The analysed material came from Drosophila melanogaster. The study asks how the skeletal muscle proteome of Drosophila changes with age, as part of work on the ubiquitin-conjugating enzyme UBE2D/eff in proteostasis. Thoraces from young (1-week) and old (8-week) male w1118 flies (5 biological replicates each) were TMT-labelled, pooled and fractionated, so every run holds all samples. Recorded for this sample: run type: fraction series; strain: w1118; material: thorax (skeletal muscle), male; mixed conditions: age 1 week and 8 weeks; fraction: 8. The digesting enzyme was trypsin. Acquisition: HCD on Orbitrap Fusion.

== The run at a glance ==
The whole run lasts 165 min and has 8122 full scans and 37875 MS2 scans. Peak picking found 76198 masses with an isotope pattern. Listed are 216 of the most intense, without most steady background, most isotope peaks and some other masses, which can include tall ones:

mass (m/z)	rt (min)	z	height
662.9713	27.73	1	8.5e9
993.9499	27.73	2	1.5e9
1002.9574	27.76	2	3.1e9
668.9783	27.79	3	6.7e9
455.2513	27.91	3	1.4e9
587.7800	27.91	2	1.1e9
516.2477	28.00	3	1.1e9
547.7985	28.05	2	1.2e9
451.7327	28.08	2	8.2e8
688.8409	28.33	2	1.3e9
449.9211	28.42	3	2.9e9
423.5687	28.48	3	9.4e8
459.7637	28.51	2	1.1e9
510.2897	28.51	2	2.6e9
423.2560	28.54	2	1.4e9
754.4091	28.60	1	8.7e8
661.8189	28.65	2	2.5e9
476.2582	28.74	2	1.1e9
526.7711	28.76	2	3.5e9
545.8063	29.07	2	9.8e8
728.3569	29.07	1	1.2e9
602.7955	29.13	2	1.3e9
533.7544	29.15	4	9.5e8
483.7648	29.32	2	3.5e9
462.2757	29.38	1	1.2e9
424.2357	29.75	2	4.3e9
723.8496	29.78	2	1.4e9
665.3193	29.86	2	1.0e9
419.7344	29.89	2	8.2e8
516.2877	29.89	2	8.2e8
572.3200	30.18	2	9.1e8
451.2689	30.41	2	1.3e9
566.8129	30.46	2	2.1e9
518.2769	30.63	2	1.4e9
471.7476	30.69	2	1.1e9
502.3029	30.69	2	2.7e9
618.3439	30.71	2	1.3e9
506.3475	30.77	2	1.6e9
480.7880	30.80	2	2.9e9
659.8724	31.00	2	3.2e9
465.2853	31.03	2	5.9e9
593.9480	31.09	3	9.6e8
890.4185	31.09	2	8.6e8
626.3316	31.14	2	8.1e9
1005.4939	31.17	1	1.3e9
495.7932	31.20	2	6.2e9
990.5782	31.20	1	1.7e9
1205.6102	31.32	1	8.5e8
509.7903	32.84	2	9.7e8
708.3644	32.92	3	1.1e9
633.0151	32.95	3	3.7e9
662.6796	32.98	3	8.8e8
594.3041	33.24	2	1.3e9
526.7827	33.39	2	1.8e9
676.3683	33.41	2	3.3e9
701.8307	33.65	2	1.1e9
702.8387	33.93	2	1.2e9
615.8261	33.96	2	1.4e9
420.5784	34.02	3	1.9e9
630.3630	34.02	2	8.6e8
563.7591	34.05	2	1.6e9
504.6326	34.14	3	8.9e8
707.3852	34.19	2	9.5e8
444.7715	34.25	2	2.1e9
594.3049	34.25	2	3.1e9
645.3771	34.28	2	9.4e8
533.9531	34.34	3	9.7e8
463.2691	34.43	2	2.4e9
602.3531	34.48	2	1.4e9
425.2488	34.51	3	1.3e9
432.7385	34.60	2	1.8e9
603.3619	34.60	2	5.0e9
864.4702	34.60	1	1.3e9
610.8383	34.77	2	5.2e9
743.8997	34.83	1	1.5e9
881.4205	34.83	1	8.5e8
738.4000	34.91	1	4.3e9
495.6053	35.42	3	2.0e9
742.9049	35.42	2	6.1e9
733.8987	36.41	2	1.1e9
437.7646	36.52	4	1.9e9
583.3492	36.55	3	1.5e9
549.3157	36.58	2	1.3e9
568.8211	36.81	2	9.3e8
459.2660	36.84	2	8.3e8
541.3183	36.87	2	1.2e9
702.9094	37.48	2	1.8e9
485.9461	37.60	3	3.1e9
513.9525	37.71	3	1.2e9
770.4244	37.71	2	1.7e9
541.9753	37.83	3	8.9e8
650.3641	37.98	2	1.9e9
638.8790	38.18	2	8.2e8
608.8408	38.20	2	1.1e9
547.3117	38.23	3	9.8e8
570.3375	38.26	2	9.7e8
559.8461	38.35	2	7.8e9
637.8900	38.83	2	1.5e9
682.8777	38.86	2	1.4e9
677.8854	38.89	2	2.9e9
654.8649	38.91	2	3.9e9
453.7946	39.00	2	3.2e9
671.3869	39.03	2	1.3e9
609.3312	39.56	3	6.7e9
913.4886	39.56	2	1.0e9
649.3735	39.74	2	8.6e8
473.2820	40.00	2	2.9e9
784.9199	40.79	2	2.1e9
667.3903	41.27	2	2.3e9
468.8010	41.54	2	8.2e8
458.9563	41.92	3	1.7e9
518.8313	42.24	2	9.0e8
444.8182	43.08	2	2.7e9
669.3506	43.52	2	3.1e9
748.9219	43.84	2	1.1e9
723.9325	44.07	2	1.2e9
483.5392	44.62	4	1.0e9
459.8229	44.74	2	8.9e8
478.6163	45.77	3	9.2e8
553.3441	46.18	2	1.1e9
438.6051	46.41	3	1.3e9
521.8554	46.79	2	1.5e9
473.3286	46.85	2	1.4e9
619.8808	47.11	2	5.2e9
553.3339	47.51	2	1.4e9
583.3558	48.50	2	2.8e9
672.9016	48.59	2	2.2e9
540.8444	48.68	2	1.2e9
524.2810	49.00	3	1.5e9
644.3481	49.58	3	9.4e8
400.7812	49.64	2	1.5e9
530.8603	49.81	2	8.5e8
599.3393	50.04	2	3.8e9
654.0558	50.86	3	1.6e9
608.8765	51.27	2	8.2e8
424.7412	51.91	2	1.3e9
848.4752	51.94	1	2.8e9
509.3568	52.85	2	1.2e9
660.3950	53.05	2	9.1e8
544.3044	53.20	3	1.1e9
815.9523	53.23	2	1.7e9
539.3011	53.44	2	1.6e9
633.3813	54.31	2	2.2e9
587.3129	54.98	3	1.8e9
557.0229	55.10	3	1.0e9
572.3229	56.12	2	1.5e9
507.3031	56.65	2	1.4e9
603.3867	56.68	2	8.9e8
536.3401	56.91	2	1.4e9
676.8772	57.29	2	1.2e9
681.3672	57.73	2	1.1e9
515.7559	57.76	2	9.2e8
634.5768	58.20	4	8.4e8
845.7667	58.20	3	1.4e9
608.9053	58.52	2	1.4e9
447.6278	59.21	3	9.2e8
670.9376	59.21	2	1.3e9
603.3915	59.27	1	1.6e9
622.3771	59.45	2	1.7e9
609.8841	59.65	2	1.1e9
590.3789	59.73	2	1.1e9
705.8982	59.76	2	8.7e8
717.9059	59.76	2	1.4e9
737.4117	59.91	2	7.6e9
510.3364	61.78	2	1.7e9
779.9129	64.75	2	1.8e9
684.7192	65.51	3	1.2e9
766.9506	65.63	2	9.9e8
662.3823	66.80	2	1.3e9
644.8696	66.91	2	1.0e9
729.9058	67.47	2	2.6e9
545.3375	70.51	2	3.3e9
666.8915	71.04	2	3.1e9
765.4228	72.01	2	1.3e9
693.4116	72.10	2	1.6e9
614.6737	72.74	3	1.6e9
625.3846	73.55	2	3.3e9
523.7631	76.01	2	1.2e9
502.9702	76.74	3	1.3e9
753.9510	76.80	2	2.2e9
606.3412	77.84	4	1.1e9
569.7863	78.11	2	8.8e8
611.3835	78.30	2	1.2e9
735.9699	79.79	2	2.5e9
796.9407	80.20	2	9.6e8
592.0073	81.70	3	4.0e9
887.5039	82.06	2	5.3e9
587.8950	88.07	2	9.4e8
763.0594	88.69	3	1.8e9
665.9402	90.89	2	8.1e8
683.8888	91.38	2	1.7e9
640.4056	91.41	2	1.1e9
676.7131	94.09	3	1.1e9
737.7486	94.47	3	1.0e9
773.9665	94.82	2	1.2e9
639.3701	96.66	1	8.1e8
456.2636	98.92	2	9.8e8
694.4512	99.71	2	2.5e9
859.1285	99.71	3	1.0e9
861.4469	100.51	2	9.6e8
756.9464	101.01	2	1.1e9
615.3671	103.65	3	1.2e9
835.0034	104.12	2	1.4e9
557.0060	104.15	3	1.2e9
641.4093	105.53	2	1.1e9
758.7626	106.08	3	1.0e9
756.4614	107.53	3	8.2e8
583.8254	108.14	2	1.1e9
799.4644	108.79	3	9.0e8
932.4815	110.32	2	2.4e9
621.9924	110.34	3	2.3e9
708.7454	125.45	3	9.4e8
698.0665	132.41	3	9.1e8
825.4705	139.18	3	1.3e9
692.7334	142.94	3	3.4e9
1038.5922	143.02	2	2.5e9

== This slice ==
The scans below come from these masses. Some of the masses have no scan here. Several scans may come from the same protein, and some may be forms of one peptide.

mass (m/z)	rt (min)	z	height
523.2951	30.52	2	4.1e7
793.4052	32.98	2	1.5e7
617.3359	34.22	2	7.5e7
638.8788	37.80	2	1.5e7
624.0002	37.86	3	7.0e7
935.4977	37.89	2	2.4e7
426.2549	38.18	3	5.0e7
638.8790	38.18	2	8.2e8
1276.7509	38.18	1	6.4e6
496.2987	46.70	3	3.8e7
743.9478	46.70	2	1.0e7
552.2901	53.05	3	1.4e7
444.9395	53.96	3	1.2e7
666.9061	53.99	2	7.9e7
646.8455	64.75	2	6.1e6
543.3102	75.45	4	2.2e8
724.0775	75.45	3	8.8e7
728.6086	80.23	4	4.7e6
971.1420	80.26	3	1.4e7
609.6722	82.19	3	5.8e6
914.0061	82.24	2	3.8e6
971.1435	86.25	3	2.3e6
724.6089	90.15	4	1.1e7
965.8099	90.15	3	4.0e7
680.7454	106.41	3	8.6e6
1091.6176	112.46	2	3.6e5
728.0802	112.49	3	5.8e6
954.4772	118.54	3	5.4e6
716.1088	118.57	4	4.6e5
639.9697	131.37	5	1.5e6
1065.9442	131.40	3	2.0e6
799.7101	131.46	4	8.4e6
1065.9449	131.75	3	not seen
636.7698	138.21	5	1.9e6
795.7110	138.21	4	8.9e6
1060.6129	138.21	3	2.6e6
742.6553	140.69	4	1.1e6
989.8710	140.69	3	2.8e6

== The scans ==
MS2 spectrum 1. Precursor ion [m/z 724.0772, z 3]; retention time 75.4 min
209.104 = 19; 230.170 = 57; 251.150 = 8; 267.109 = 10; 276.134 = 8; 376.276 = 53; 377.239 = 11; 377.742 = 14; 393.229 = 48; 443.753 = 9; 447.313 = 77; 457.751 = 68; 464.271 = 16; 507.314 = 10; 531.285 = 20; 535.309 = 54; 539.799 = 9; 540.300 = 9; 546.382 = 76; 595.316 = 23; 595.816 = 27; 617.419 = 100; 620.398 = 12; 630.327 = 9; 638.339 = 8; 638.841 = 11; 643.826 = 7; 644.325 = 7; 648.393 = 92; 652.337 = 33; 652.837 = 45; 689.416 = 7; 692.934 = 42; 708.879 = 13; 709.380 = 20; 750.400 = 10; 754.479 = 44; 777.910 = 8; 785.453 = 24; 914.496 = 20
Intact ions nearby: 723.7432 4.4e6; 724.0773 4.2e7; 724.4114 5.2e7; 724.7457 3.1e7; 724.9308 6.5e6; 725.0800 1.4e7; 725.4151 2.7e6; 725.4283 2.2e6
Annotation: 376.276 = y1; 447.313 = y2; 546.382 = y3; 617.419 = y4; 754.479 = y5; 377.742 = y5++; 377.239 = b1; 464.271 = b2; 535.309 = b3; 648.393 = b4; 785.453 = b5; 393.229 = b5++; 914.496 = b6; 457.751 = b6++; 531.285 = b7++; 595.316 = b8++; 652.337 = b9++; 708.879 = b10++; 643.826 = b9-NH3++; 507.314 = a3; 620.398 = a4; 209.104 = int HA; 251.150 = int IH; 267.109 = int HE; 276.134 = int FQ; 230.170 = whole tag; 595.816 = b8++ iso1; 644.325 = b9-NH3++ iso1; 652.837 = b9++ iso1; 709.380 = b10++ iso1
Best match: [+229.1629]-FSAIHEFQNLHAVAK[+229.1629] (confidence 99%)
Protein: Glycogen [starch] synthase (Glys, Q9VFC8)

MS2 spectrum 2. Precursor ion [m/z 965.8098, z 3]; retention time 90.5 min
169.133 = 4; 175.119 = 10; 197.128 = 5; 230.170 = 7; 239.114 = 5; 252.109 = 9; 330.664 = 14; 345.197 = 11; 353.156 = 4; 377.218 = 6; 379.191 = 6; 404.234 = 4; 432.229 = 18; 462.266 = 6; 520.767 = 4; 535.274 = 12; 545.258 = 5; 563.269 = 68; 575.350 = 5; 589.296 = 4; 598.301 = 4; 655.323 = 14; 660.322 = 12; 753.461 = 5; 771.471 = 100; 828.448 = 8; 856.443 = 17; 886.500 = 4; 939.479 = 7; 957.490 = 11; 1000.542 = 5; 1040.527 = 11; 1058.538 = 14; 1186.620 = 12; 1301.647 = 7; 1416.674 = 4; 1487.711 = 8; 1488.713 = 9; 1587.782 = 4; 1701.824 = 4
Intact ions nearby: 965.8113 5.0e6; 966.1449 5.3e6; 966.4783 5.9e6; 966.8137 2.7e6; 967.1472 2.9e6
Annotation: 175.119 = y1; 462.266 = y4; 575.350 = y5; 771.471 = y7; 886.500 = y8; 1000.542 = y9; 1186.620 = y10; 1301.647 = y11; 1416.674 = y12; 1487.711 = y13; 345.197 = b1; 432.229 = b2; 563.269 = b3; 660.322 = b4; 856.443 = b6; 957.490 = b7; 1058.538 = b8; 598.301 = b9++; 655.323 = b10++; 753.461 = y7-H2O; 545.258 = b3-H2O; 939.479 = b7-H2O; 1040.527 = b8-H2O; 589.296 = b9-H2O++; 404.234 = a2; 535.274 = a3; 828.448 = a6; 169.133 = int PV-CO; 197.128 = int PV; 239.114 = int TH; 252.109 = int HN; 353.156 = int THN; 230.170 = whole tag; 1488.713 = y13 iso1
Best match: [+229.1629]-DSMPPVTTHNVADDWNDPVLSSIR (confidence 99%)
Protein: Glycogen [starch] synthase (Glys, Q9VFC8)

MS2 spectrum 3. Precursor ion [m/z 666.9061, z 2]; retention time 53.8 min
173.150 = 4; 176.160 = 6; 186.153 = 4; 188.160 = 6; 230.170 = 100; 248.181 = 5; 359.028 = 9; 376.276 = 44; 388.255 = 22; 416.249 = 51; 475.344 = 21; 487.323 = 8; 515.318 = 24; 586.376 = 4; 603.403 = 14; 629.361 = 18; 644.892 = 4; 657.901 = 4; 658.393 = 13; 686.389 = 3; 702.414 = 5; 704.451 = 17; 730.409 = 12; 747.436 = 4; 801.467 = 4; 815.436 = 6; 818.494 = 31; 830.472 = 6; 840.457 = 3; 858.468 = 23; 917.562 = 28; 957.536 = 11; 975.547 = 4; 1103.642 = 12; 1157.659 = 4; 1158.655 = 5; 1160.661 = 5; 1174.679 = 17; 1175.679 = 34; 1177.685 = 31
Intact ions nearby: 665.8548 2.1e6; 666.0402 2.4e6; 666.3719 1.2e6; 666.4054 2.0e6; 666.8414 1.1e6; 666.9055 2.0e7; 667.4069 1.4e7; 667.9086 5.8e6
Annotation: 376.276 = y1; 475.344 = y2; 603.403 = y3; 704.451 = y4; 818.494 = y5; 917.562 = y6; 416.249 = b1; 515.318 = b2; 629.361 = b3; 730.409 = b4; 858.468 = b5; 957.536 = b6; 586.376 = y3-NH3; 801.467 = y5-NH3; 840.457 = b5-H2O; 388.255 = a1; 487.323 = a2; 702.414 = a4; 830.472 = a5; 657.901 = parent-H2O++; 658.393 = parent-NH3++; 230.170 = whole tag
Best match: [+229.1629]-WVNTQVK[+229.1629] (confidence 99%)
Protein: Jitterbug, isoform N (jbug, A0A0B4KFF9)

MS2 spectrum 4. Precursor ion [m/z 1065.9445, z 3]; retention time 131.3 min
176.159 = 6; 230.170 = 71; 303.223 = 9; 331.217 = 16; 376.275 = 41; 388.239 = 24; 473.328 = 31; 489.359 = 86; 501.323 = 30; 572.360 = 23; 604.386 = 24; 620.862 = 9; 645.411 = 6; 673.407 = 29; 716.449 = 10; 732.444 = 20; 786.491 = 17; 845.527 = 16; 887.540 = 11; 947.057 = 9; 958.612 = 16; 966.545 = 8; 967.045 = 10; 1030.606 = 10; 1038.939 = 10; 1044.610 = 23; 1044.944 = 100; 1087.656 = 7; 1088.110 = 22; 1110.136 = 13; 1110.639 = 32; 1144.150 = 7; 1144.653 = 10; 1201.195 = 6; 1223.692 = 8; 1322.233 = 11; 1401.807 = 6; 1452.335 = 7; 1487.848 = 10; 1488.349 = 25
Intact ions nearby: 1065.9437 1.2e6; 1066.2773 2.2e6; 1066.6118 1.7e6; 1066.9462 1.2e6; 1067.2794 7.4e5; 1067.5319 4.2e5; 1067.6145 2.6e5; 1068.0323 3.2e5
Annotation: 376.275 = y1; 489.359 = y2; 604.386 = y3; 732.444 = y4; 845.527 = y5; 958.612 = y6; 1087.656 = y7; 331.217 = b1; 388.239 = b2; 501.323 = b3; 572.360 = b4; 673.407 = b5; 786.491 = b6; 887.540 = b7; 1223.692 = b21-H2O++; 303.223 = a1; 473.328 = a3; 645.411 = a5; 1044.610 = parent-CH4SO+++; 230.170 = whole tag
Best match: [+229.1629]-TGIATLTM[+15.9949]NRPPVNGLNLELLQDLK[+229.1629] (confidence 99%)
Protein: Enoyl-CoA delta isomerase 1, mitochondrial (Dmel\CG4598, Q9VL68)

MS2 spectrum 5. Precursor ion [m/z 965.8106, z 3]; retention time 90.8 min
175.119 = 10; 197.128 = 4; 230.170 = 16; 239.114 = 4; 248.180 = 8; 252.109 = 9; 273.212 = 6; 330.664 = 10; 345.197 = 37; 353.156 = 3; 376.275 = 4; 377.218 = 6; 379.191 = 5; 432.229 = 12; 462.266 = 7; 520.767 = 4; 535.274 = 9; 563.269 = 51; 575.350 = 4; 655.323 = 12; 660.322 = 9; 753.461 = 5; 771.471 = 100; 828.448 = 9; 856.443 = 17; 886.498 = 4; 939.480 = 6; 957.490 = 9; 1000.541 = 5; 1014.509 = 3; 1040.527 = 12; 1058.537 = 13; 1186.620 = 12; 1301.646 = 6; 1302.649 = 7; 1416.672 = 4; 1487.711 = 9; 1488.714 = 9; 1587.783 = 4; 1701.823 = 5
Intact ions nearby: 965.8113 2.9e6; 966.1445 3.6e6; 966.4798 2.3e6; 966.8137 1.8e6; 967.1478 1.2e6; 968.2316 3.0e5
The same precursor as scan 2 and at about the same time. The peaks in common include scan 2's y5, y7, y8, y9, y10, y11, y12 and y13.
Annotation: 175.119 = y1; 462.266 = y4; 575.350 = y5; 771.471 = y7; 886.498 = y8; 1000.541 = y9; 1186.620 = y10; 1301.646 = y11; 1416.672 = y12; 1487.711 = y13; 345.197 = b1; 432.229 = b2; 563.269 = b3; 660.322 = b4; 856.443 = b6; 957.490 = b7; 1058.537 = b8; 655.323 = b10++; 753.461 = y7-H2O; 939.480 = b7-H2O; 1040.527 = b8-H2O; 535.274 = a3; 828.448 = a6; 197.128 = int PV; 239.114 = int TH; 252.109 = int HN; 353.156 = int THN; 230.170 = whole tag; 1302.649 = y11 iso1; 1488.714 = y13 iso1
Best match: [+229.1629]-DSMPPVTTHNVADDWNDPVLSSIR (confidence 99%)
Protein: Glycogen [starch] synthase (Glys, Q9VFC8)

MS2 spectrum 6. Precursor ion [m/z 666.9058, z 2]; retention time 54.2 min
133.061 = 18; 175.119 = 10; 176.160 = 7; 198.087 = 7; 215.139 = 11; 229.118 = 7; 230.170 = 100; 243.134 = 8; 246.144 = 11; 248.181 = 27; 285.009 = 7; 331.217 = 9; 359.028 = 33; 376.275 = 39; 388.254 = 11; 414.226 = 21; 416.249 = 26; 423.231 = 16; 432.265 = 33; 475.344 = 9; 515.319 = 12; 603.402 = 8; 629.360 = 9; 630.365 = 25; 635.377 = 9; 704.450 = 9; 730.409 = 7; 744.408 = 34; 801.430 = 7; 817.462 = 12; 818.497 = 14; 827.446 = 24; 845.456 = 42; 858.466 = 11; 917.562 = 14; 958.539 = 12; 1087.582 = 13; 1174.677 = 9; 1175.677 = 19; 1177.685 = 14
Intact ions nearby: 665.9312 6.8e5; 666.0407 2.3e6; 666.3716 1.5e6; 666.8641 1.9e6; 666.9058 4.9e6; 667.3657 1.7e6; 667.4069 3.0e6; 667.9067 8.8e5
The same precursor as scan 3 and at about the same time. The peaks in common include that scan's b4, b5, y1, y2, y3, y4, y5 and y6.
Annotation: 376.275 = y1; 475.344 = y2; 603.402 = y3; 704.450 = y4; 818.497 = y5; 917.562 = y6; 416.249 = b1; 515.319 = b2; 629.360 = b3; 730.409 = b4; 858.466 = b5; 388.254 = a1; 230.170 = whole tag
Best match: [+229.1629]-WVNTQVK[+229.1629] (confidence 99%)
Protein: Jitterbug, isoform N (jbug, A0A0B4KFF9)

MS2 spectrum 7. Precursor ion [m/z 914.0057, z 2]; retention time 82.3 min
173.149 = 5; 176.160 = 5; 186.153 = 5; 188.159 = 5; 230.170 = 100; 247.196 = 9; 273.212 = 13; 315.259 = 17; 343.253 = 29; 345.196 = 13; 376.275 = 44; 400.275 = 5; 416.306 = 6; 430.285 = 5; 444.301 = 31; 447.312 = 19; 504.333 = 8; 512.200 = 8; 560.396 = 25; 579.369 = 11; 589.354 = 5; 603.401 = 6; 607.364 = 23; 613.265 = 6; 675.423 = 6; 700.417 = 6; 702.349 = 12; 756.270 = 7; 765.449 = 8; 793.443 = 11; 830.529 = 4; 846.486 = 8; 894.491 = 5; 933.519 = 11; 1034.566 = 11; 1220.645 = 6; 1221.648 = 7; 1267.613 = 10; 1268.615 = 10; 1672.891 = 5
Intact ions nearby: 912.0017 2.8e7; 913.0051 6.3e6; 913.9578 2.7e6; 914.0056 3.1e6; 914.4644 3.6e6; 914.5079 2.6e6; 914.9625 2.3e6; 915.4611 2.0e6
Annotation: 376.275 = y1; 447.312 = y2; 560.396 = y3; 675.423 = y4; 846.486 = y6; 933.519 = y7; 1034.566 = y8; 1220.645 = y9; 343.253 = b1; 444.301 = b2; 607.364 = b3; 793.443 = b4; 894.491 = b5; 1267.613 = b9; 430.285 = y2-NH3; 589.354 = b3-H2O; 315.259 = a1; 416.306 = a2; 579.369 = a3; 765.449 = a4; 230.170 = whole tag; 1221.648 = y9 iso1; 1268.615 = b9 iso1
Best match: [+229.1629]-LTYWTSGNDLAK[+229.1629] (confidence 99%)
Protein: Galactose-specific C-type lectin, isoform A (Lectin-galC1, Q9VIX1)

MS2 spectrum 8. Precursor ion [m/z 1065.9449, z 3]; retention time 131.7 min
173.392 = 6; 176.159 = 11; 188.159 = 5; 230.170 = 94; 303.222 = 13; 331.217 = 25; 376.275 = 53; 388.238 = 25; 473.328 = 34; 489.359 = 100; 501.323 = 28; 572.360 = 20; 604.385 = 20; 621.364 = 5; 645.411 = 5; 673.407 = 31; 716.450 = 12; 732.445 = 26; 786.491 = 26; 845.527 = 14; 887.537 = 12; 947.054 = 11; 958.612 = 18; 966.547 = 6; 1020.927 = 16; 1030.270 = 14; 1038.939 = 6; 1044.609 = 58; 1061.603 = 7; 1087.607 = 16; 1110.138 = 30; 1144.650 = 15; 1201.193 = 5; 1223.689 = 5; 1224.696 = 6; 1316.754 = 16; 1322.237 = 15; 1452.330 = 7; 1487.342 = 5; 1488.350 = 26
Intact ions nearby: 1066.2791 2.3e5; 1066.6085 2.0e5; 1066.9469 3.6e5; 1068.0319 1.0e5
The same precursor as scan 4 and at about the same time. Shared peaks include scan 4's b6, b7, y1, y2, y3, y4, y5 and y6.
Annotation: 376.275 = y1; 489.359 = y2; 604.385 = y3; 732.445 = y4; 845.527 = y5; 958.612 = y6; 331.217 = b1; 388.238 = b2; 501.323 = b3; 572.360 = b4; 673.407 = b5; 786.491 = b6; 887.537 = b7; 1223.689 = b21-H2O++; 303.222 = a1; 473.328 = a3; 645.411 = a5; 1044.609 = parent-CH4SO+++; 230.170 = whole tag
Best match: [+229.1629]-TGIATLTM[+15.9949]NRPPVNGLNLELLQDLK[+229.1629] (confidence 99%)
Protein: Enoyl-CoA delta isomerase 1, mitochondrial (Dmel\CG4598, Q9VL68)

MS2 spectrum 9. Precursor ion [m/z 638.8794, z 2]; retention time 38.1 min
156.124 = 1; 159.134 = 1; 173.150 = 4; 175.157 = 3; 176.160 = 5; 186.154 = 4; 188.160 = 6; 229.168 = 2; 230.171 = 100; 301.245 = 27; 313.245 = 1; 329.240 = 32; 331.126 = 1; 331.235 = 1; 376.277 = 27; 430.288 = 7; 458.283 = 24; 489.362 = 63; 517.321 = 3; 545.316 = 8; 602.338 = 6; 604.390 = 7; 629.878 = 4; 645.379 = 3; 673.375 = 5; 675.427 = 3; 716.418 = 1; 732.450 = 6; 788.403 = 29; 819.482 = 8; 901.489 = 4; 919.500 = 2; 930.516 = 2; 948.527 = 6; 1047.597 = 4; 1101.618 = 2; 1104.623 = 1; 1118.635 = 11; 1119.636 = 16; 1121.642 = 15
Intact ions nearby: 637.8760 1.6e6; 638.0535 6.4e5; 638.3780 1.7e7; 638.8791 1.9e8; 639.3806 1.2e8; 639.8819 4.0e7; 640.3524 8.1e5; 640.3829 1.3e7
Annotation: 376.277 = y1; 489.362 = y2; 604.390 = y3; 675.427 = y4; 732.450 = y5; 819.482 = y6; 948.527 = y7; 329.240 = b1; 458.283 = b2; 545.316 = b3; 602.338 = b4; 673.375 = b5; 788.403 = b6; 901.489 = b7; 930.516 = y7-H2O; 301.245 = a1; 430.288 = a2; 517.321 = a3; 645.379 = a5; 629.878 = parent-H2O++; 331.126 = int SGAD; 230.171 = whole tag
Best match: [+229.1629]-VESGADLK[+229.1629] (confidence 99%)
Protein: Glycogen [starch] synthase (Glys, Q9VFC8)

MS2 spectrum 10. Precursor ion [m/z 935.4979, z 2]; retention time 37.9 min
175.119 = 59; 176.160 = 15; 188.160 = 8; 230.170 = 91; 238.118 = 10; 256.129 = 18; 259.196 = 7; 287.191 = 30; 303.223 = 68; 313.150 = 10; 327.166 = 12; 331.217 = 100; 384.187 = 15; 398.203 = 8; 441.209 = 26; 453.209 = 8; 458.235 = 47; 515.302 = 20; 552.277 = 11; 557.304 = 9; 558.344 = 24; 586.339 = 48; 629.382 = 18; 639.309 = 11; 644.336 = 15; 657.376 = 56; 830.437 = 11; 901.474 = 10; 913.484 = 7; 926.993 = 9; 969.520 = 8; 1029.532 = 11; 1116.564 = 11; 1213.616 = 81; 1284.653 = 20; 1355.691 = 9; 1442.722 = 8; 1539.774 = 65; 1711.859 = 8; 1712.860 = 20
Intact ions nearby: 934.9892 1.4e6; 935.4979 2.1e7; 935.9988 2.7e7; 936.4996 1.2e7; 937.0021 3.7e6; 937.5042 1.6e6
Annotation: 175.119 = y1; 458.235 = y4; 557.304 = y5; 644.336 = y6; 830.437 = y8; 901.474 = y9; 1029.532 = y11; 1116.564 = y12; 1213.616 = y13; 1284.653 = y14; 1355.691 = y15; 1442.722 = y16; 1539.774 = y17; 331.217 = b1; 515.302 = b3; 586.339 = b4; 657.376 = b5; 969.520 = b9; 441.209 = y4-NH3; 303.223 = a1; 558.344 = a4; 629.382 = a5; 238.118 = int PSA-H2O; 256.129 = int PSA; 313.150 = int APSG; 327.166 = int PSAA; 384.187 = int PSGAA; 230.170 = whole tag
Best match: [+229.1629]-TPSAAPSGAASVSVPADR (confidence 99%)
Protein: Dihydrolipoamide acetyltransferase component of pyruvate dehydrogenase complex (Dbct, Q9VXY3)

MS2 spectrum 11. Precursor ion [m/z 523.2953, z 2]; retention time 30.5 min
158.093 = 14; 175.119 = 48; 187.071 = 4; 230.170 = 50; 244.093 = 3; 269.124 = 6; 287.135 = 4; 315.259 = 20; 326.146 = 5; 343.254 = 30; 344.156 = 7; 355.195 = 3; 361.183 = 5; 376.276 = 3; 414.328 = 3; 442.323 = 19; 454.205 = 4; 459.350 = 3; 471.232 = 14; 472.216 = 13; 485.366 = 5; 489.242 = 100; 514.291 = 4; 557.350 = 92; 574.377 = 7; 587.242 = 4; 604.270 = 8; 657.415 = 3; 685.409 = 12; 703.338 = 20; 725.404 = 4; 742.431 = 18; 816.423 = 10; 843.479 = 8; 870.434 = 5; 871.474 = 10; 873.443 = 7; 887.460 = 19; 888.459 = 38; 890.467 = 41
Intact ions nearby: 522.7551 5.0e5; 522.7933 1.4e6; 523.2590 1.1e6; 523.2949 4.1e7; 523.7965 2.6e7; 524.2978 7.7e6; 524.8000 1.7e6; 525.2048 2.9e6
Annotation: 175.119 = y1; 361.183 = y3; 489.242 = y4; 604.270 = y5; 703.338 = y6; 343.254 = b1; 442.323 = b2; 557.350 = b3; 685.409 = b4; 742.431 = b5; 871.474 = b6; 158.093 = y1-NH3; 287.135 = y2-NH3; 344.156 = y3-NH3; 471.232 = y4-H2O; 472.216 = y4-NH3; 587.242 = y5-NH3; 725.404 = b5-NH3; 315.259 = a1; 414.328 = a2; 657.415 = a4; 843.479 = a6; 514.291 = parent-H2O++; 187.071 = int GE; 244.093 = int DQ; 230.170 = whole tag
Best match: [+229.1629]-IVDQGER (confidence 99%)
Protein: COP9 signalosome complex subunit 4 (CSN4, Q9V345)

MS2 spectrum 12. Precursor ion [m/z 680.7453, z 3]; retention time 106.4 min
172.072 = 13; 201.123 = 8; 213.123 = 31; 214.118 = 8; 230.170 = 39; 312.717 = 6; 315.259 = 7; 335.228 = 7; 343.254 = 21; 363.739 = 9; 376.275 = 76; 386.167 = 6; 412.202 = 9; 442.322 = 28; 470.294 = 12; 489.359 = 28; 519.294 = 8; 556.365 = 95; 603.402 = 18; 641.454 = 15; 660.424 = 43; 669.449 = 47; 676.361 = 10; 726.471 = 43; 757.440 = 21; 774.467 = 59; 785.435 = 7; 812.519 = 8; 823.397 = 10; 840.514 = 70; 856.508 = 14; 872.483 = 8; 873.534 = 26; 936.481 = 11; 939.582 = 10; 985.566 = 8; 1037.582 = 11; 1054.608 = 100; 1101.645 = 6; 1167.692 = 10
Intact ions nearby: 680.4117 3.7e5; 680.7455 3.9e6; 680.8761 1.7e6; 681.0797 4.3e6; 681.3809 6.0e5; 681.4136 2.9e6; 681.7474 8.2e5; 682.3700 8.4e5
Annotation: 376.275 = y1; 489.359 = y2; 603.402 = y3; 660.424 = y4; 774.467 = y5; 873.534 = y6; 1101.645 = y8; 343.254 = b1; 442.322 = b2; 556.365 = b3; 669.449 = b4; 726.471 = b5; 840.514 = b6; 939.582 = b7; 1054.608 = b8; 1167.692 = b9; 757.440 = y5-NH3; 856.508 = y6-NH3; 1037.582 = b8-NH3; 315.259 = a1; 641.454 = a4; 812.519 = a6; 172.072 = int GN; 214.118 = int VN; 386.167 = int GNVD; 230.170 = whole tag
Best match: [+229.1629]-LVNIGNVDIVNGNIK[+229.1629] (confidence 99%)
Protein: Jitterbug, isoform N (jbug, A0A0B4KFF9)

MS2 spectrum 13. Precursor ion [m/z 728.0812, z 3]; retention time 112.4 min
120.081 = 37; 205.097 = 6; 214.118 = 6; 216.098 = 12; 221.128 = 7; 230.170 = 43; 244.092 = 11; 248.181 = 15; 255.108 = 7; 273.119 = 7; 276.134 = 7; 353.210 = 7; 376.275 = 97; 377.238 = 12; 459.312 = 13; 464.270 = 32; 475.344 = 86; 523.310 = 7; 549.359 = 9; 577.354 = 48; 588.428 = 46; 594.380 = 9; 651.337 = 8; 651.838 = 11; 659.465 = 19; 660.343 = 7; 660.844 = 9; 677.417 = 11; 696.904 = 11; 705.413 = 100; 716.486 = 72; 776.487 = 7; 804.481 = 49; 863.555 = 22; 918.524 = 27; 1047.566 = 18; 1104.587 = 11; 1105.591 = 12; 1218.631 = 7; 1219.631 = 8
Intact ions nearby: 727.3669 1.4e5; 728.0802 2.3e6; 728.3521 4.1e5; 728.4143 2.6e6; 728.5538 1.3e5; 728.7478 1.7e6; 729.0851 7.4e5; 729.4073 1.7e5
Annotation: 376.275 = y1; 475.344 = y2; 588.428 = y3; 659.465 = y4; 716.486 = y5; 863.555 = y6; 377.238 = b1; 464.270 = b2; 577.354 = b3; 705.413 = b4; 804.481 = b5; 918.524 = b6; 1047.566 = b7; 1104.587 = b8; 1218.631 = b9; 549.359 = a3; 677.417 = a4; 776.487 = a5; 205.097 = int FG; 214.118 = int VN; 216.098 = int NT; 244.092 = int NE; 255.108 = int GNT-H2O; 273.119 = int GNT; 276.134 = int FGA; 120.081 = F immonium; 230.170 = whole tag; 1105.591 = b8 iso1; 1219.631 = b9 iso1
Best match: [+229.1629]-FSIQVNEGNTFGALVK[+229.1629] (confidence 99%)
Protein: Galactose-specific C-type lectin, isoform A (Lectin-galC1, Q9VIX1)

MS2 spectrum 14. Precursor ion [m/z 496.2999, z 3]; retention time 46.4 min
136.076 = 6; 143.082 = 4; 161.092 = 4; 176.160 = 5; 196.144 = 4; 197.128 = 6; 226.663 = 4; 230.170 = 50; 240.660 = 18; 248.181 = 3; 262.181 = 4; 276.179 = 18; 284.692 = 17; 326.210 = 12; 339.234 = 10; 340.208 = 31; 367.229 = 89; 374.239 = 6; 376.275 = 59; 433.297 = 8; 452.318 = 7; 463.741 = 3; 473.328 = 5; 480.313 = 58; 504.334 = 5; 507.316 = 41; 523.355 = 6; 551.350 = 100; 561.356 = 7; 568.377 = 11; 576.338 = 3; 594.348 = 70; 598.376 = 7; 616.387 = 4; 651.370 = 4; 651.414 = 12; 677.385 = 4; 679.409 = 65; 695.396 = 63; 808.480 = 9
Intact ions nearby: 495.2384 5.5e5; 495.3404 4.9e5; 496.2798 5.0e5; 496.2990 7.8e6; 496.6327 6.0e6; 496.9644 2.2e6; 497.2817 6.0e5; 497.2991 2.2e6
Annotation: 376.275 = y1; 507.316 = y2; 594.348 = y3; 695.396 = y4; 808.480 = y5; 367.229 = b1; 480.313 = b2; 240.660 = b2++; 551.350 = b3; 276.179 = b3++; 679.409 = b4; 340.208 = b4++; 576.338 = y3-H2O; 677.385 = y4-H2O; 339.234 = a1; 452.318 = a2; 523.355 = a3; 651.414 = a4; 230.170 = whole tag
Best match: [+229.1629]-HLAQITSMK[+229.1629] (confidence 99%)
Protein: Chitinase-like protein Idgf3 (Idgf3, Q8MLZ7)

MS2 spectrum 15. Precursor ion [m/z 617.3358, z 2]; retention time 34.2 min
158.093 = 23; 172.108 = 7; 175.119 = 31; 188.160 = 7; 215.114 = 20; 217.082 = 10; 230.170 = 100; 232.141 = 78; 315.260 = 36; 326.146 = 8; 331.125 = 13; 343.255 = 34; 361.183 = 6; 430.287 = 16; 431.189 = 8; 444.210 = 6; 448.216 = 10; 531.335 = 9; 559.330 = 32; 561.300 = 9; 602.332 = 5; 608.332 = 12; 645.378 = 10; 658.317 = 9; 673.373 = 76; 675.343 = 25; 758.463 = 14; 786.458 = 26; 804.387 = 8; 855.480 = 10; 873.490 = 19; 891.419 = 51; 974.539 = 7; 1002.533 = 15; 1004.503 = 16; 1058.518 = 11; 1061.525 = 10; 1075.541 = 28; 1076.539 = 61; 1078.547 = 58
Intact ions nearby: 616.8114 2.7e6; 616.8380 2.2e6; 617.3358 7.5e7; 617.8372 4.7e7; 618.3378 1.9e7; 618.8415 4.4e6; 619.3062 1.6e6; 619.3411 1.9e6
Annotation: 175.119 = y1; 232.141 = y2; 361.183 = y3; 448.216 = y4; 561.300 = y5; 675.343 = y6; 804.387 = y7; 891.419 = y8; 343.255 = b1; 430.287 = b2; 559.330 = b3; 673.373 = b4; 786.458 = b5; 873.490 = b6; 1002.533 = b7; 158.093 = y1-NH3; 215.114 = y2-NH3; 431.189 = y4-NH3; 658.317 = y6-NH3; 855.480 = b6-H2O; 315.260 = a1; 531.335 = a3; 645.378 = a4; 758.463 = a5; 974.539 = a7; 608.332 = parent-H2O++; 217.082 = int SE; 331.125 = int SEN; 444.210 = int SENL; 230.170 = whole tag
Best match: [+229.1629]-ISENLSEGR (confidence 99%)
Protein: Actin-related protein 3 (Arp3, P32392)

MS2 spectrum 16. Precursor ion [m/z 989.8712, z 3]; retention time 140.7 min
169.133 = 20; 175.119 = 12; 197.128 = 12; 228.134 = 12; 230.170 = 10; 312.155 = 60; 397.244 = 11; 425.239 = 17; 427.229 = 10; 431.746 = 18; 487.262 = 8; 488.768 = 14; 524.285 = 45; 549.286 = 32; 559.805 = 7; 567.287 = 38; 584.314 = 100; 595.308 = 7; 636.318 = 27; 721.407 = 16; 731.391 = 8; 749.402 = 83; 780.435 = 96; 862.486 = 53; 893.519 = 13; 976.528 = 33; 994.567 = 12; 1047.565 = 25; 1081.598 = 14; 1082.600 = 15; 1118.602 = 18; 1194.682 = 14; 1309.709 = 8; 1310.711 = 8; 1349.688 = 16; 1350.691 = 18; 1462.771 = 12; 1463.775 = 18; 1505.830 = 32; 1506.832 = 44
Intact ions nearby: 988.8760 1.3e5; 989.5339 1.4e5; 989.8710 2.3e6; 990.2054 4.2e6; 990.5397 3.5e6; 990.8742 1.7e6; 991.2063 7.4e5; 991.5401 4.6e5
Annotation: 175.119 = y1; 487.262 = y4; 584.314 = y5; 780.435 = y7; 893.519 = y8; 994.567 = y9; 1081.598 = y10; 1194.682 = y11; 1309.709 = y12; 1505.830 = y14; 549.286 = b3; 636.318 = b4; 749.402 = b5; 862.486 = b6; 976.528 = b7; 1047.565 = b8; 1118.602 = b9; 1349.688 = b12; 1462.771 = b13; 567.287 = y5-NH3; 731.391 = b5-H2O; 721.407 = a5; 169.133 = int PV-CO; 197.128 = int PV; 228.134 = int LN; 312.155 = int PVD; 425.239 = int LPVD; 230.170 = whole tag; 1082.600 = y10 iso1; 1310.711 = y12 iso1; 1350.691 = b12 iso1; 1463.775 = b13 iso1; 1506.832 = y14 iso1
Best match: [+229.1629]-GFDSLLNAASSGLPVDLSTLPVPPSQR (confidence 99%)
Protein: Coiled-coil and C2 domain-containing protein 1-like (l(2)gd1, Q9VKJ9)

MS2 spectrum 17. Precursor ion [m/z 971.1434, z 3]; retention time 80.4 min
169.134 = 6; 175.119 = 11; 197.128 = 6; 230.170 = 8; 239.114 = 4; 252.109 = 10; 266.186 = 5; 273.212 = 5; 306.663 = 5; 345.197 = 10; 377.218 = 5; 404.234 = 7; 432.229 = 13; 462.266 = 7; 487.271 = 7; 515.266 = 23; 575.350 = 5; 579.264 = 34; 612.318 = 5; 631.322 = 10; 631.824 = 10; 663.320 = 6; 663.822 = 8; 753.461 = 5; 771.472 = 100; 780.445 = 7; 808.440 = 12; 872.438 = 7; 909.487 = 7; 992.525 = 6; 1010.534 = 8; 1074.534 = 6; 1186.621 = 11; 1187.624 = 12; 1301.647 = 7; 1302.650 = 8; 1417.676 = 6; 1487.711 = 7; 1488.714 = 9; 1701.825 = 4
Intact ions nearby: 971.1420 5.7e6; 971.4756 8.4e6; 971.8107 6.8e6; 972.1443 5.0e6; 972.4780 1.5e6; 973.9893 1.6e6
Compared with scan 5, this peptide measures about 16.00 Da heavier. The peaks in common include scan 5's b2, y1, y4, y5, y7, y10, y11 and y13. Shifted by that mass, divided by the ion's charge: scan 5's b3 to 579.264, b6 to 872.438, b8 to 1074.534, b10++ to 663.320.
Annotation: 175.119 = y1; 462.266 = y4; 575.350 = y5; 771.472 = y7; 1186.621 = y10; 1301.647 = y11; 1487.711 = y13; 345.197 = b1; 432.229 = b2; 579.264 = b3; 872.438 = b6; 1074.534 = b8; 663.320 = b10++; 753.461 = y7-H2O; 515.266 = b3-CH4SO; 612.318 = b4-CH4SO; 808.440 = b6-CH4SO; 909.487 = b7-CH4SO; 1010.534 = b8-CH4SO; 404.234 = a2; 169.134 = int PV-CO; 197.128 = int PV; 239.114 = int TH; 252.109 = int HN; 230.170 = whole tag; 663.822 = b10++ iso1; 1187.624 = y10 iso1; 1302.650 = y11 iso1; 1488.714 = y13 iso1
Best match: [+229.1629]-DSM[+15.9949]PPVTTHNVADDWNDPVLSSIR (confidence 99%)
Protein: Glycogen [starch] synthase (Glys, Q9VFC8)

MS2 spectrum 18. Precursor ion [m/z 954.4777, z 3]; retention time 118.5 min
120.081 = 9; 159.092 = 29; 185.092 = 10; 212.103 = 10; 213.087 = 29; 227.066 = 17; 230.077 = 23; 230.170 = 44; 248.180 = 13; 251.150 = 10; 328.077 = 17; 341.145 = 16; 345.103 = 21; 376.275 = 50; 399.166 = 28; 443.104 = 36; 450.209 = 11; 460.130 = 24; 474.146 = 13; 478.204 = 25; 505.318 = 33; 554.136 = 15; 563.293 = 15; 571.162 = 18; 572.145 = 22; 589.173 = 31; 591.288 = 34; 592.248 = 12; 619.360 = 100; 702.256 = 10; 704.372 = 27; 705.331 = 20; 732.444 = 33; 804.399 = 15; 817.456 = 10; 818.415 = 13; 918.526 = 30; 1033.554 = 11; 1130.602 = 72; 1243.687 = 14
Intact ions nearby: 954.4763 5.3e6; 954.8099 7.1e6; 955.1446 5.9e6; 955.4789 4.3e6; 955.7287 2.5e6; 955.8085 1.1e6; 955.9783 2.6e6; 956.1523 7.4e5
Annotation: 376.275 = y1; 505.318 = y2; 619.360 = y3; 732.444 = y4; 918.526 = y5; 1033.554 = y6; 1130.602 = y7; 1243.687 = y8; 474.146 = b4; 589.173 = b5; 702.256 = b6; 227.066 = b2-H2O; 571.162 = b5-H2O; 572.145 = b5-NH3; 185.092 = int PD-CO; 212.103 = int NP; 213.087 = int PD; 230.077 = int DN; 251.150 = int HL; 341.145 = int PNE; 345.103 = int DND; 399.166 = int PDW; 460.130 = int DNDD; 478.204 = int PNEH; 591.288 = int PNEHL; 704.372 = int PNEHLI; 159.092 = W immonium; 230.170 = whole tag
Best match: [+42.0106]-SDNDDIVNPNEHLIIPDWINEK[+229.1629] (confidence 99%)
Protein: IP12389p (Q29QU0)

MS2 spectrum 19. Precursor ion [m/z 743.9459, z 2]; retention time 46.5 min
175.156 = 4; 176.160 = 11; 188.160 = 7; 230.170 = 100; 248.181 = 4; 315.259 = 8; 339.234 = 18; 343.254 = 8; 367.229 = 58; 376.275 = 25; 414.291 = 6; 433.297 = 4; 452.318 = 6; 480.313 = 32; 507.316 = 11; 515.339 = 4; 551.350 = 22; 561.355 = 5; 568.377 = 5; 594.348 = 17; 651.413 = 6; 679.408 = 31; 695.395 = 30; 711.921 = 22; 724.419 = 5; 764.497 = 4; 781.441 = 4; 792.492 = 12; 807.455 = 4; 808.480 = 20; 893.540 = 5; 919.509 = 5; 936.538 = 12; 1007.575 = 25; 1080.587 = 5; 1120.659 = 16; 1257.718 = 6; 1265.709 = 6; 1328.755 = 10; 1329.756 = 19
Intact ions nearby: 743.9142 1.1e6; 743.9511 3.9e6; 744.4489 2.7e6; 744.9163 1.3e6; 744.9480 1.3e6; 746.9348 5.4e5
The same neutral mass as scan 14, at another charge and at about the same time. Recurring here: scan 14's b2, b3, b4, y1, y2, y3, y4 and y5.
Annotation: 376.275 = y1; 507.316 = y2; 594.348 = y3; 695.395 = y4; 808.480 = y5; 936.538 = y6; 1007.575 = y7; 1120.659 = y8; 367.229 = b1; 480.313 = b2; 551.350 = b3; 679.408 = b4; 792.492 = b5; 893.540 = b6; 919.509 = y6-NH3; 339.234 = a1; 452.318 = a2; 651.413 = a4; 764.497 = a5; 230.170 = whole tag
Best match: [+229.1629]-HLAQITSMK[+229.1629] (confidence 99%)
Protein: Chitinase-like protein Idgf3 (Idgf3, Q8MLZ7)

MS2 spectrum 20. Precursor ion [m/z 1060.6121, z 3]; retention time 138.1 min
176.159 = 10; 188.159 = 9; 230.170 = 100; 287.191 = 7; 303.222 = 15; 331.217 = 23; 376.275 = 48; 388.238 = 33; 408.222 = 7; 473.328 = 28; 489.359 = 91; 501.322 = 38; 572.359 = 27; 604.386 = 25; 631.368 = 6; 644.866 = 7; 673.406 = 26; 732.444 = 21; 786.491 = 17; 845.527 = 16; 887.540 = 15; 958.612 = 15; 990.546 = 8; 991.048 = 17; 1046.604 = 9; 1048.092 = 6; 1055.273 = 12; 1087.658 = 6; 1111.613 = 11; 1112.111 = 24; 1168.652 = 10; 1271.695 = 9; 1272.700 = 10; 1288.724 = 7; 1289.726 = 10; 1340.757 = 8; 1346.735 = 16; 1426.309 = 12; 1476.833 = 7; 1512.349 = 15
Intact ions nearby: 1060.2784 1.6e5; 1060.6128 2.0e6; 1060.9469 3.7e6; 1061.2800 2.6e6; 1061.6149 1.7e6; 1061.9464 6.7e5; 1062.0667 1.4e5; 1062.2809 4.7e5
Relative to scan 4, the neutral mass is about 16.00 Da lighter. Recurring here: scan 4's b7, y1, y2, y3, y4, y5, y6 and y7.
Annotation: 376.275 = y1; 489.359 = y2; 604.386 = y3; 732.444 = y4; 845.527 = y5; 958.612 = y6; 1087.658 = y7; 331.217 = b1; 388.238 = b2; 501.322 = b3; 572.359 = b4; 673.406 = b5; 786.491 = b6; 887.540 = b7; 1288.724 = b10; 644.866 = b10++; 990.546 = b17++; 1111.613 = b19++; 1271.695 = b10-NH3; 303.222 = a1; 473.328 = a3; 408.222 = int PPVN; 230.170 = whole tag; 991.048 = b17++ iso1; 1112.111 = b19++ iso1; 1272.700 = b10-NH3 iso1; 1289.726 = b10 iso1
Best match: [+229.1629]-TGIATLTMNRPPVNGLNLELLQDLK[+229.1629] (confidence 99%)
Protein: Enoyl-CoA delta isomerase 1, mitochondrial (Dmel\CG4598, Q9VL68)

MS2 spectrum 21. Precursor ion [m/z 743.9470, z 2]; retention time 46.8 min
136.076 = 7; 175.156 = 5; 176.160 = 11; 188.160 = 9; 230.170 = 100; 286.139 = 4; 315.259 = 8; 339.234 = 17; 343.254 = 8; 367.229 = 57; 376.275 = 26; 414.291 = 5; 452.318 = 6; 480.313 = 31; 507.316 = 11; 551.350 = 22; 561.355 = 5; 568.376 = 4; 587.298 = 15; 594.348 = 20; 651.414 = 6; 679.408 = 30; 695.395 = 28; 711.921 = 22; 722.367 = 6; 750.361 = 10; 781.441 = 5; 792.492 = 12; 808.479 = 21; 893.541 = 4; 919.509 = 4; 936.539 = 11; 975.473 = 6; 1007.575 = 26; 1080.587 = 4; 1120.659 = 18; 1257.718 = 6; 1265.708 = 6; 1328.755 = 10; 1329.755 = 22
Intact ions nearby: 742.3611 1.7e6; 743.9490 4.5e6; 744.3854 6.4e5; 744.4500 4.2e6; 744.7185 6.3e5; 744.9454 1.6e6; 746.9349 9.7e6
Same neutral mass as scan 14, at another charge and at about the same time. Recurring here: scan 14's b2, b3, b4, y1, y2, y3, y4 and y5.
Annotation: 376.275 = y1; 507.316 = y2; 594.348 = y3; 695.395 = y4; 808.479 = y5; 936.539 = y6; 1007.575 = y7; 1120.659 = y8; 367.229 = b1; 480.313 = b2; 551.350 = b3; 679.408 = b4; 792.492 = b5; 893.541 = b6; 919.509 = y6-NH3; 339.234 = a1; 452.318 = a2; 651.414 = a4; 230.170 = whole tag
Best match: [+229.1629]-HLAQITSMK[+229.1629] (confidence 99%)
Protein: Chitinase-like protein Idgf3 (Idgf3, Q8MLZ7)

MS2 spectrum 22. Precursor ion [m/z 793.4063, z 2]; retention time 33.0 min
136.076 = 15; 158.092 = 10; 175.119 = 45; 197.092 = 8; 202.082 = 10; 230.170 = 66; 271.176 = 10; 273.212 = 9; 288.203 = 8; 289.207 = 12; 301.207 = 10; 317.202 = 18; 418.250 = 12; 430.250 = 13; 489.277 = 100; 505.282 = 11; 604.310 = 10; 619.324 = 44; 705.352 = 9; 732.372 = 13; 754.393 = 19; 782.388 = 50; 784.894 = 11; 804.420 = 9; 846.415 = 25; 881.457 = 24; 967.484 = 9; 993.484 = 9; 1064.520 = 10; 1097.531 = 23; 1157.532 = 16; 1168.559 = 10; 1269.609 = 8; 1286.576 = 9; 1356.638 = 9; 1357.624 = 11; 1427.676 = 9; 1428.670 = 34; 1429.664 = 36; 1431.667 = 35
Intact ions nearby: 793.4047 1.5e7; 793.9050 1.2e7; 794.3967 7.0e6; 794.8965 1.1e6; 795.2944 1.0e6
Annotation: 175.119 = y1; 288.203 = y2; 489.277 = y4; 604.310 = y5; 705.352 = y6; 804.420 = y7; 967.484 = y8; 1168.559 = y10; 1269.609 = y11; 317.202 = b1; 418.250 = b2; 505.282 = b3; 619.324 = b4; 782.388 = b5; 881.457 = b6; 1097.531 = b8; 158.092 = y1-NH3; 271.176 = y2-NH3; 289.207 = a1; 754.393 = a5; 784.894 = parent-NH3++; 202.082 = int SN; 136.076 = Y immonium; 230.170 = whole tag
Best match: [+229.1629]-STSNYVTDSNIR (confidence 99%)
Protein: Jitterbug, isoform N (jbug, A0A0B4KFF9)

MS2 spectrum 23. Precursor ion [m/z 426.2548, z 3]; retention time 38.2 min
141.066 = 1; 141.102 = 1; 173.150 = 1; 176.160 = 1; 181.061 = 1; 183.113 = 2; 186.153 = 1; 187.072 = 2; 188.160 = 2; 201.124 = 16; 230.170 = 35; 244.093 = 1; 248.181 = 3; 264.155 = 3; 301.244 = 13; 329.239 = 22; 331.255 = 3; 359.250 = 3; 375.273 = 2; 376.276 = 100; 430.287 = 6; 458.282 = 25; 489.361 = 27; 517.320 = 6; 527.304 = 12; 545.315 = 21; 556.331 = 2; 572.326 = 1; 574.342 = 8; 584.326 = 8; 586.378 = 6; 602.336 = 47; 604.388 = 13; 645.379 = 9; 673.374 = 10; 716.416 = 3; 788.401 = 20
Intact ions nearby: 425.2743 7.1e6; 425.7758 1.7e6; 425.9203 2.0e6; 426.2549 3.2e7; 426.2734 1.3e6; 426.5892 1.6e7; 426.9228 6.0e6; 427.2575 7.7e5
The same neutral mass as scan 9, at another charge and at about the same time. The peaks in common include scan 9's b2, b3, b4, b5, b6, y1, y2 and y3.
Annotation: 376.276 = y1; 489.361 = y2; 604.388 = y3; 329.239 = b1; 458.282 = b2; 545.315 = b3; 602.336 = b4; 673.374 = b5; 788.401 = b6; 359.250 = y1-NH3; 586.378 = y3-H2O; 527.304 = b3-H2O; 584.326 = b4-H2O; 301.244 = a1; 430.287 = a2; 517.320 = a3; 574.342 = a4; 645.379 = a5; 187.072 = int AD; 244.093 = int GAD; 230.170 = whole tag
Best match: [+229.1629]-VESGADLK[+229.1629] (confidence 99%)
Protein: Glycogen [starch] synthase (Glys, Q9VFC8)

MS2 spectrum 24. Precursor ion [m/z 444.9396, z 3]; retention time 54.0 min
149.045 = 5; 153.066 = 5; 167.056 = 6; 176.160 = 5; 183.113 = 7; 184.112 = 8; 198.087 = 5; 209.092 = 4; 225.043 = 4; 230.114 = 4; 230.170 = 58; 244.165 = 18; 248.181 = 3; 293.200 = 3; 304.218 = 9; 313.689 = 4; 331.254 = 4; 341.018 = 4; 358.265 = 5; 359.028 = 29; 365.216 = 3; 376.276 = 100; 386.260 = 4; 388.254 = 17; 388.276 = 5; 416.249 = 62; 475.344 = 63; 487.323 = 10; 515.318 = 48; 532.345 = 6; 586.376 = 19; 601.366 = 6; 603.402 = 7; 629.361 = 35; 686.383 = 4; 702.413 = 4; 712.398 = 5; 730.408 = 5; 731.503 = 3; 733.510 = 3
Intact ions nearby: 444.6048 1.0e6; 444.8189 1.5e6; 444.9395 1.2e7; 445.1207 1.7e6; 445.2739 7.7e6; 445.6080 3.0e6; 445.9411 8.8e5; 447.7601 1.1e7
Same neutral mass as scan 6, at another charge and at about the same time. The peaks in common include that scan's b1, b2, b3, b4, y1, y2 and y3.
Annotation: 376.276 = y1; 475.344 = y2; 603.402 = y3; 416.249 = b1; 515.318 = b2; 629.361 = b3; 730.408 = b4; 358.265 = y1-H2O; 586.376 = y3-NH3; 712.398 = b4-H2O; 388.254 = a1; 487.323 = a2; 601.366 = a3; 702.413 = a4; 230.114 = int TQ; 230.170 = whole tag
Best match: [+229.1629]-WVNTQVK[+229.1629] (confidence 99%)
Protein: Jitterbug, isoform N (jbug, A0A0B4KFF9)

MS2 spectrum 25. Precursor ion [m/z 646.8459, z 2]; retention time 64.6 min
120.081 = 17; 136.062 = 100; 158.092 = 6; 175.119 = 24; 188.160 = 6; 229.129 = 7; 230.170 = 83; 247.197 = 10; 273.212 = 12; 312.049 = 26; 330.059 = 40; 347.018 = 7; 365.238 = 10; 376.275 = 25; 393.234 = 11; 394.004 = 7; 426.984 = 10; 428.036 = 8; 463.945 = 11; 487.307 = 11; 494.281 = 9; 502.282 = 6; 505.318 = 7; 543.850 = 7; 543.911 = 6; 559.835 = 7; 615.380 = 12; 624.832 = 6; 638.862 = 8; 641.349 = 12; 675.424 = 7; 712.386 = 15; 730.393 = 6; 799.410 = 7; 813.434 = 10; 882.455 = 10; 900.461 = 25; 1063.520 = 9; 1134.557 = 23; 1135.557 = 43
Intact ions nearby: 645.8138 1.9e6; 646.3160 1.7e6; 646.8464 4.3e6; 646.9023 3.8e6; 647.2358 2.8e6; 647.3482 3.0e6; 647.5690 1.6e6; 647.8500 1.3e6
Annotation: 175.119 = y1; 799.410 = y7; 393.234 = b1; 494.281 = b2; 641.349 = b3; 712.386 = b4; 813.434 = b5; 900.461 = b6; 158.092 = y1-NH3; 229.129 = y2-NH3; 882.455 = b6-H2O; 365.238 = a1; 120.081 = F immonium; 230.170 = whole tag
Best match: [+229.1629]-YTFATSFAR (confidence 99%)
Protein: Gag protein (gag, Q967T6)

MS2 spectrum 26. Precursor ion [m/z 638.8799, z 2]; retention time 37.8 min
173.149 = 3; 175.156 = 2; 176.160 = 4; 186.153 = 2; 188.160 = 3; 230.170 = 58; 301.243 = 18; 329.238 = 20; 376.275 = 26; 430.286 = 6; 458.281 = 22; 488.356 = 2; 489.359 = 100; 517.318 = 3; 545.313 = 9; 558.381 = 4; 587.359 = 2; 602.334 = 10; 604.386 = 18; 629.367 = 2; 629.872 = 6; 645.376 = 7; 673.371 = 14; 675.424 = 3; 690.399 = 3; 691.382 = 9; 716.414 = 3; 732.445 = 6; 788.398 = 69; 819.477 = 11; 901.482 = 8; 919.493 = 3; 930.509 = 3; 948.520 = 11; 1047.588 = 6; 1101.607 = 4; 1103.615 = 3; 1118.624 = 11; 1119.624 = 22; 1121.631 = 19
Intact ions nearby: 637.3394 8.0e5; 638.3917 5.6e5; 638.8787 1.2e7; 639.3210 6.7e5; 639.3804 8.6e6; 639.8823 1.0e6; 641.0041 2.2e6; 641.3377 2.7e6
Same precursor as scan 9 and at about the same time. The peaks in common include that scan's b7, y1, y2, y3, y4, y5, y6 and y7.
Annotation: 376.275 = y1; 489.359 = y2; 604.386 = y3; 675.424 = y4; 732.445 = y5; 819.477 = y6; 948.520 = y7; 329.238 = b1; 458.281 = b2; 545.313 = b3; 602.334 = b4; 673.371 = b5; 788.398 = b6; 901.482 = b7; 587.359 = y3-NH3; 930.509 = y7-H2O; 301.243 = a1; 430.286 = a2; 517.318 = a3; 645.376 = a5; 629.872 = parent-H2O++; 230.170 = whole tag
Best match: [+229.1629]-VESGADLK[+229.1629] (confidence 99%)
Protein: Glycogen [starch] synthase (Glys, Q9VFC8)

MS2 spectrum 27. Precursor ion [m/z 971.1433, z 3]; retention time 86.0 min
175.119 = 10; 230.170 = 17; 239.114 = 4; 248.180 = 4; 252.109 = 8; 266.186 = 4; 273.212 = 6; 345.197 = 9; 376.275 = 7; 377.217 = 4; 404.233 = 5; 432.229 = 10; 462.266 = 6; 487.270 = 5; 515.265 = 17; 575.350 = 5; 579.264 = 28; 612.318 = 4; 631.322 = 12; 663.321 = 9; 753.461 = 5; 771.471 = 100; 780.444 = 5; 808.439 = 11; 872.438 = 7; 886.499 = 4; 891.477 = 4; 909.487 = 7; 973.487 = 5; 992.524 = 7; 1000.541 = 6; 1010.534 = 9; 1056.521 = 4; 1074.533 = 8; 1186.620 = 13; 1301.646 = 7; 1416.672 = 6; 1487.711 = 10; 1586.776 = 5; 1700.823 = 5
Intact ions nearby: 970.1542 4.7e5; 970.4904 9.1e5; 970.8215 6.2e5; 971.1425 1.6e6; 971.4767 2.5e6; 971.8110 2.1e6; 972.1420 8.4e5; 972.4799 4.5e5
Same precursor as scan 17, but 6 min later. Recurring here: that scan's b10++, y1, y4, y5, y7, y10, y11 and y13.
Annotation: 175.119 = y1; 462.266 = y4; 575.350 = y5; 771.471 = y7; 886.499 = y8; 1000.541 = y9; 1186.620 = y10; 1301.646 = y11; 1416.672 = y12; 1487.711 = y13; 1586.776 = y14; 1700.823 = y15; 345.197 = b1; 432.229 = b2; 579.264 = b3; 872.438 = b6; 973.487 = b7; 1074.533 = b8; 663.321 = b10++; 753.461 = y7-H2O; 515.265 = b3-CH4SO; 612.318 = b4-CH4SO; 808.439 = b6-CH4SO; 909.487 = b7-CH4SO; 1010.534 = b8-CH4SO; 1056.521 = b8-H2O; 404.233 = a2; 239.114 = int TH; 252.109 = int HN; 230.170 = whole tag
Best match: [+229.1629]-DSM[+15.9949]PPVTTHNVADDWNDPVLSSIR (confidence 99%)
Protein: Glycogen [starch] synthase (Glys, Q9VFC8)

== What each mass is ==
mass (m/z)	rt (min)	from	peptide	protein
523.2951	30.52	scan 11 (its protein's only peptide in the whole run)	[+229.1629]-IVDQGER	CSN4 (rests on one peptide)
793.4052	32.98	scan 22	[+229.1629]-STSNYVTDSNIR	jbug
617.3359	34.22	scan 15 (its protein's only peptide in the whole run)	[+229.1629]-ISENLSEGR	Arp3 (rests on one peptide)
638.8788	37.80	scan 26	[+229.1629]-VESGADLK[+229.1629]	Glys
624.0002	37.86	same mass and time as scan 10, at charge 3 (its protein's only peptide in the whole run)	[+229.1629]-TPSAAPSGAASVSVPADR	Dbct (rests on one peptide)
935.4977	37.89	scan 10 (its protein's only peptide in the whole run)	[+229.1629]-TPSAAPSGAASVSVPADR	Dbct (rests on one peptide)
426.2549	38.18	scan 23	[+229.1629]-VESGADLK[+229.1629]	Glys
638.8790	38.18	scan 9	[+229.1629]-VESGADLK[+229.1629]	Glys
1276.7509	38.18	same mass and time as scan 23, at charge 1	[+229.1629]-VESGADLK[+229.1629]	Glys
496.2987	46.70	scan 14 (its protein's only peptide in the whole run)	[+229.1629]-HLAQITSMK[+229.1629]	Idgf3 (rests on one peptide)
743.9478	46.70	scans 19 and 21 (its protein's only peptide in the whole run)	[+229.1629]-HLAQITSMK[+229.1629]	Idgf3 (rests on one peptide)
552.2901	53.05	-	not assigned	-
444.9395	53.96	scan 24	[+229.1629]-WVNTQVK[+229.1629]	jbug
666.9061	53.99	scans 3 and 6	[+229.1629]-WVNTQVK[+229.1629]	jbug
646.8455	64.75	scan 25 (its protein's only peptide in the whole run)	[+229.1629]-YTFATSFAR	gag (rests on one peptide)
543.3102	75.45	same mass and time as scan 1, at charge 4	[+229.1629]-FSAIHEFQNLHAVAK[+229.1629]	Glys
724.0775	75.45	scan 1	[+229.1629]-FSAIHEFQNLHAVAK[+229.1629]	Glys
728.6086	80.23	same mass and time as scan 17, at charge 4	[+229.1629]-DSM[+15.9949]PPVTTHNVADDWNDPVLSSIR	Glys
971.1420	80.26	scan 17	[+229.1629]-DSM[+15.9949]PPVTTHNVADDWNDPVLSSIR	Glys
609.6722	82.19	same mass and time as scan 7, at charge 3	[+229.1629]-LTYWTSGNDLAK[+229.1629]	Lectin-galC1
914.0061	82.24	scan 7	[+229.1629]-LTYWTSGNDLAK[+229.1629]	Lectin-galC1
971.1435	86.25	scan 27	[+229.1629]-DSM[+15.9949]PPVTTHNVADDWNDPVLSSIR	Glys
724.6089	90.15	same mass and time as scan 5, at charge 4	[+229.1629]-DSMPPVTTHNVADDWNDPVLSSIR	Glys
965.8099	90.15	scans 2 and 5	[+229.1629]-DSMPPVTTHNVADDWNDPVLSSIR	Glys
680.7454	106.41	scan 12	[+229.1629]-LVNIGNVDIVNGNIK[+229.1629]	jbug
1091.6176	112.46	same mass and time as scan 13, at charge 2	[+229.1629]-FSIQVNEGNTFGALVK[+229.1629]	Lectin-galC1
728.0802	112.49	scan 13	[+229.1629]-FSIQVNEGNTFGALVK[+229.1629]	Lectin-galC1
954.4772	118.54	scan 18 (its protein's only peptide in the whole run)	[+42.0106]-SDNDDIVNPNEHLIIPDWINEK[+229.1629]	IP12389p (Q29QU0) (rests on one peptide)
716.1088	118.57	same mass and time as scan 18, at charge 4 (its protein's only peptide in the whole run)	[+42.0106]-SDNDDIVNPNEHLIIPDWINEK[+229.1629]	IP12389p (Q29QU0) (rests on one peptide)
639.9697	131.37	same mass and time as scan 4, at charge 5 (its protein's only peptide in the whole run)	[+229.1629]-TGIATLTM[+15.9949]NRPPVNGLNLELLQDLK[+229.1629]	Enoyl-CoA delta isomerase 1, mitochondrial (Q9VL68) (rests on one peptide)
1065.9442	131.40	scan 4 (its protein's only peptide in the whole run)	[+229.1629]-TGIATLTM[+15.9949]NRPPVNGLNLELLQDLK[+229.1629]	Enoyl-CoA delta isomerase 1, mitochondrial (Q9VL68) (rests on one peptide)
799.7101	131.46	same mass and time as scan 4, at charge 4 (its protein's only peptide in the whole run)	[+229.1629]-TGIATLTM[+15.9949]NRPPVNGLNLELLQDLK[+229.1629]	Enoyl-CoA delta isomerase 1, mitochondrial (Q9VL68) (rests on one peptide)
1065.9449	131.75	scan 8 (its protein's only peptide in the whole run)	[+229.1629]-TGIATLTM[+15.9949]NRPPVNGLNLELLQDLK[+229.1629]	Enoyl-CoA delta isomerase 1, mitochondrial (Q9VL68) (rests on one peptide)
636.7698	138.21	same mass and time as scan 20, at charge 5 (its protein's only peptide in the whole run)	[+229.1629]-TGIATLTMNRPPVNGLNLELLQDLK[+229.1629]	Enoyl-CoA delta isomerase 1, mitochondrial (Q9VL68) (rests on one peptide)
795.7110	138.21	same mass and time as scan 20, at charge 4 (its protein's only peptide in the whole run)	[+229.1629]-TGIATLTMNRPPVNGLNLELLQDLK[+229.1629]	Enoyl-CoA delta isomerase 1, mitochondrial (Q9VL68) (rests on one peptide)
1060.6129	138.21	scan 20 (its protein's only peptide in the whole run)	[+229.1629]-TGIATLTMNRPPVNGLNLELLQDLK[+229.1629]	Enoyl-CoA delta isomerase 1, mitochondrial (Q9VL68) (rests on one peptide)
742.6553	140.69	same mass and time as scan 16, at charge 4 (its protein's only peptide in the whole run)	[+229.1629]-GFDSLLNAASSGLPVDLSTLPVPPSQR	l(2)gd1 (rests on one peptide)
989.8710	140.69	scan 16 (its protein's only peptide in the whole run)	[+229.1629]-GFDSLLNAASSGLPVDLSTLPVPPSQR	l(2)gd1 (rests on one peptide)

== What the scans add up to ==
- Scans 1, 2, 5, 9, 17, 23, 26 and 27: 3 peptides of Glycogen [starch] synthase (Glys, Q9VFC8). These scans cover residues 28-35, 318-332 and 469-492 of its 709 residues.
- Scans 3, 6, 12, 22 and 24: 3 peptides of Jitterbug, isoform N (jbug, A0A0B4KFF9). These scans cover residues 137-151, 283-289 and 928-939 of its 2990 residues.
- Scans 7 and 13: 2 peptides of Galactose-specific C-type lectin, isoform A (Lectin-galC1, Q9VIX1). These scans cover residues 24-39 and 97-108 of its 186 residues.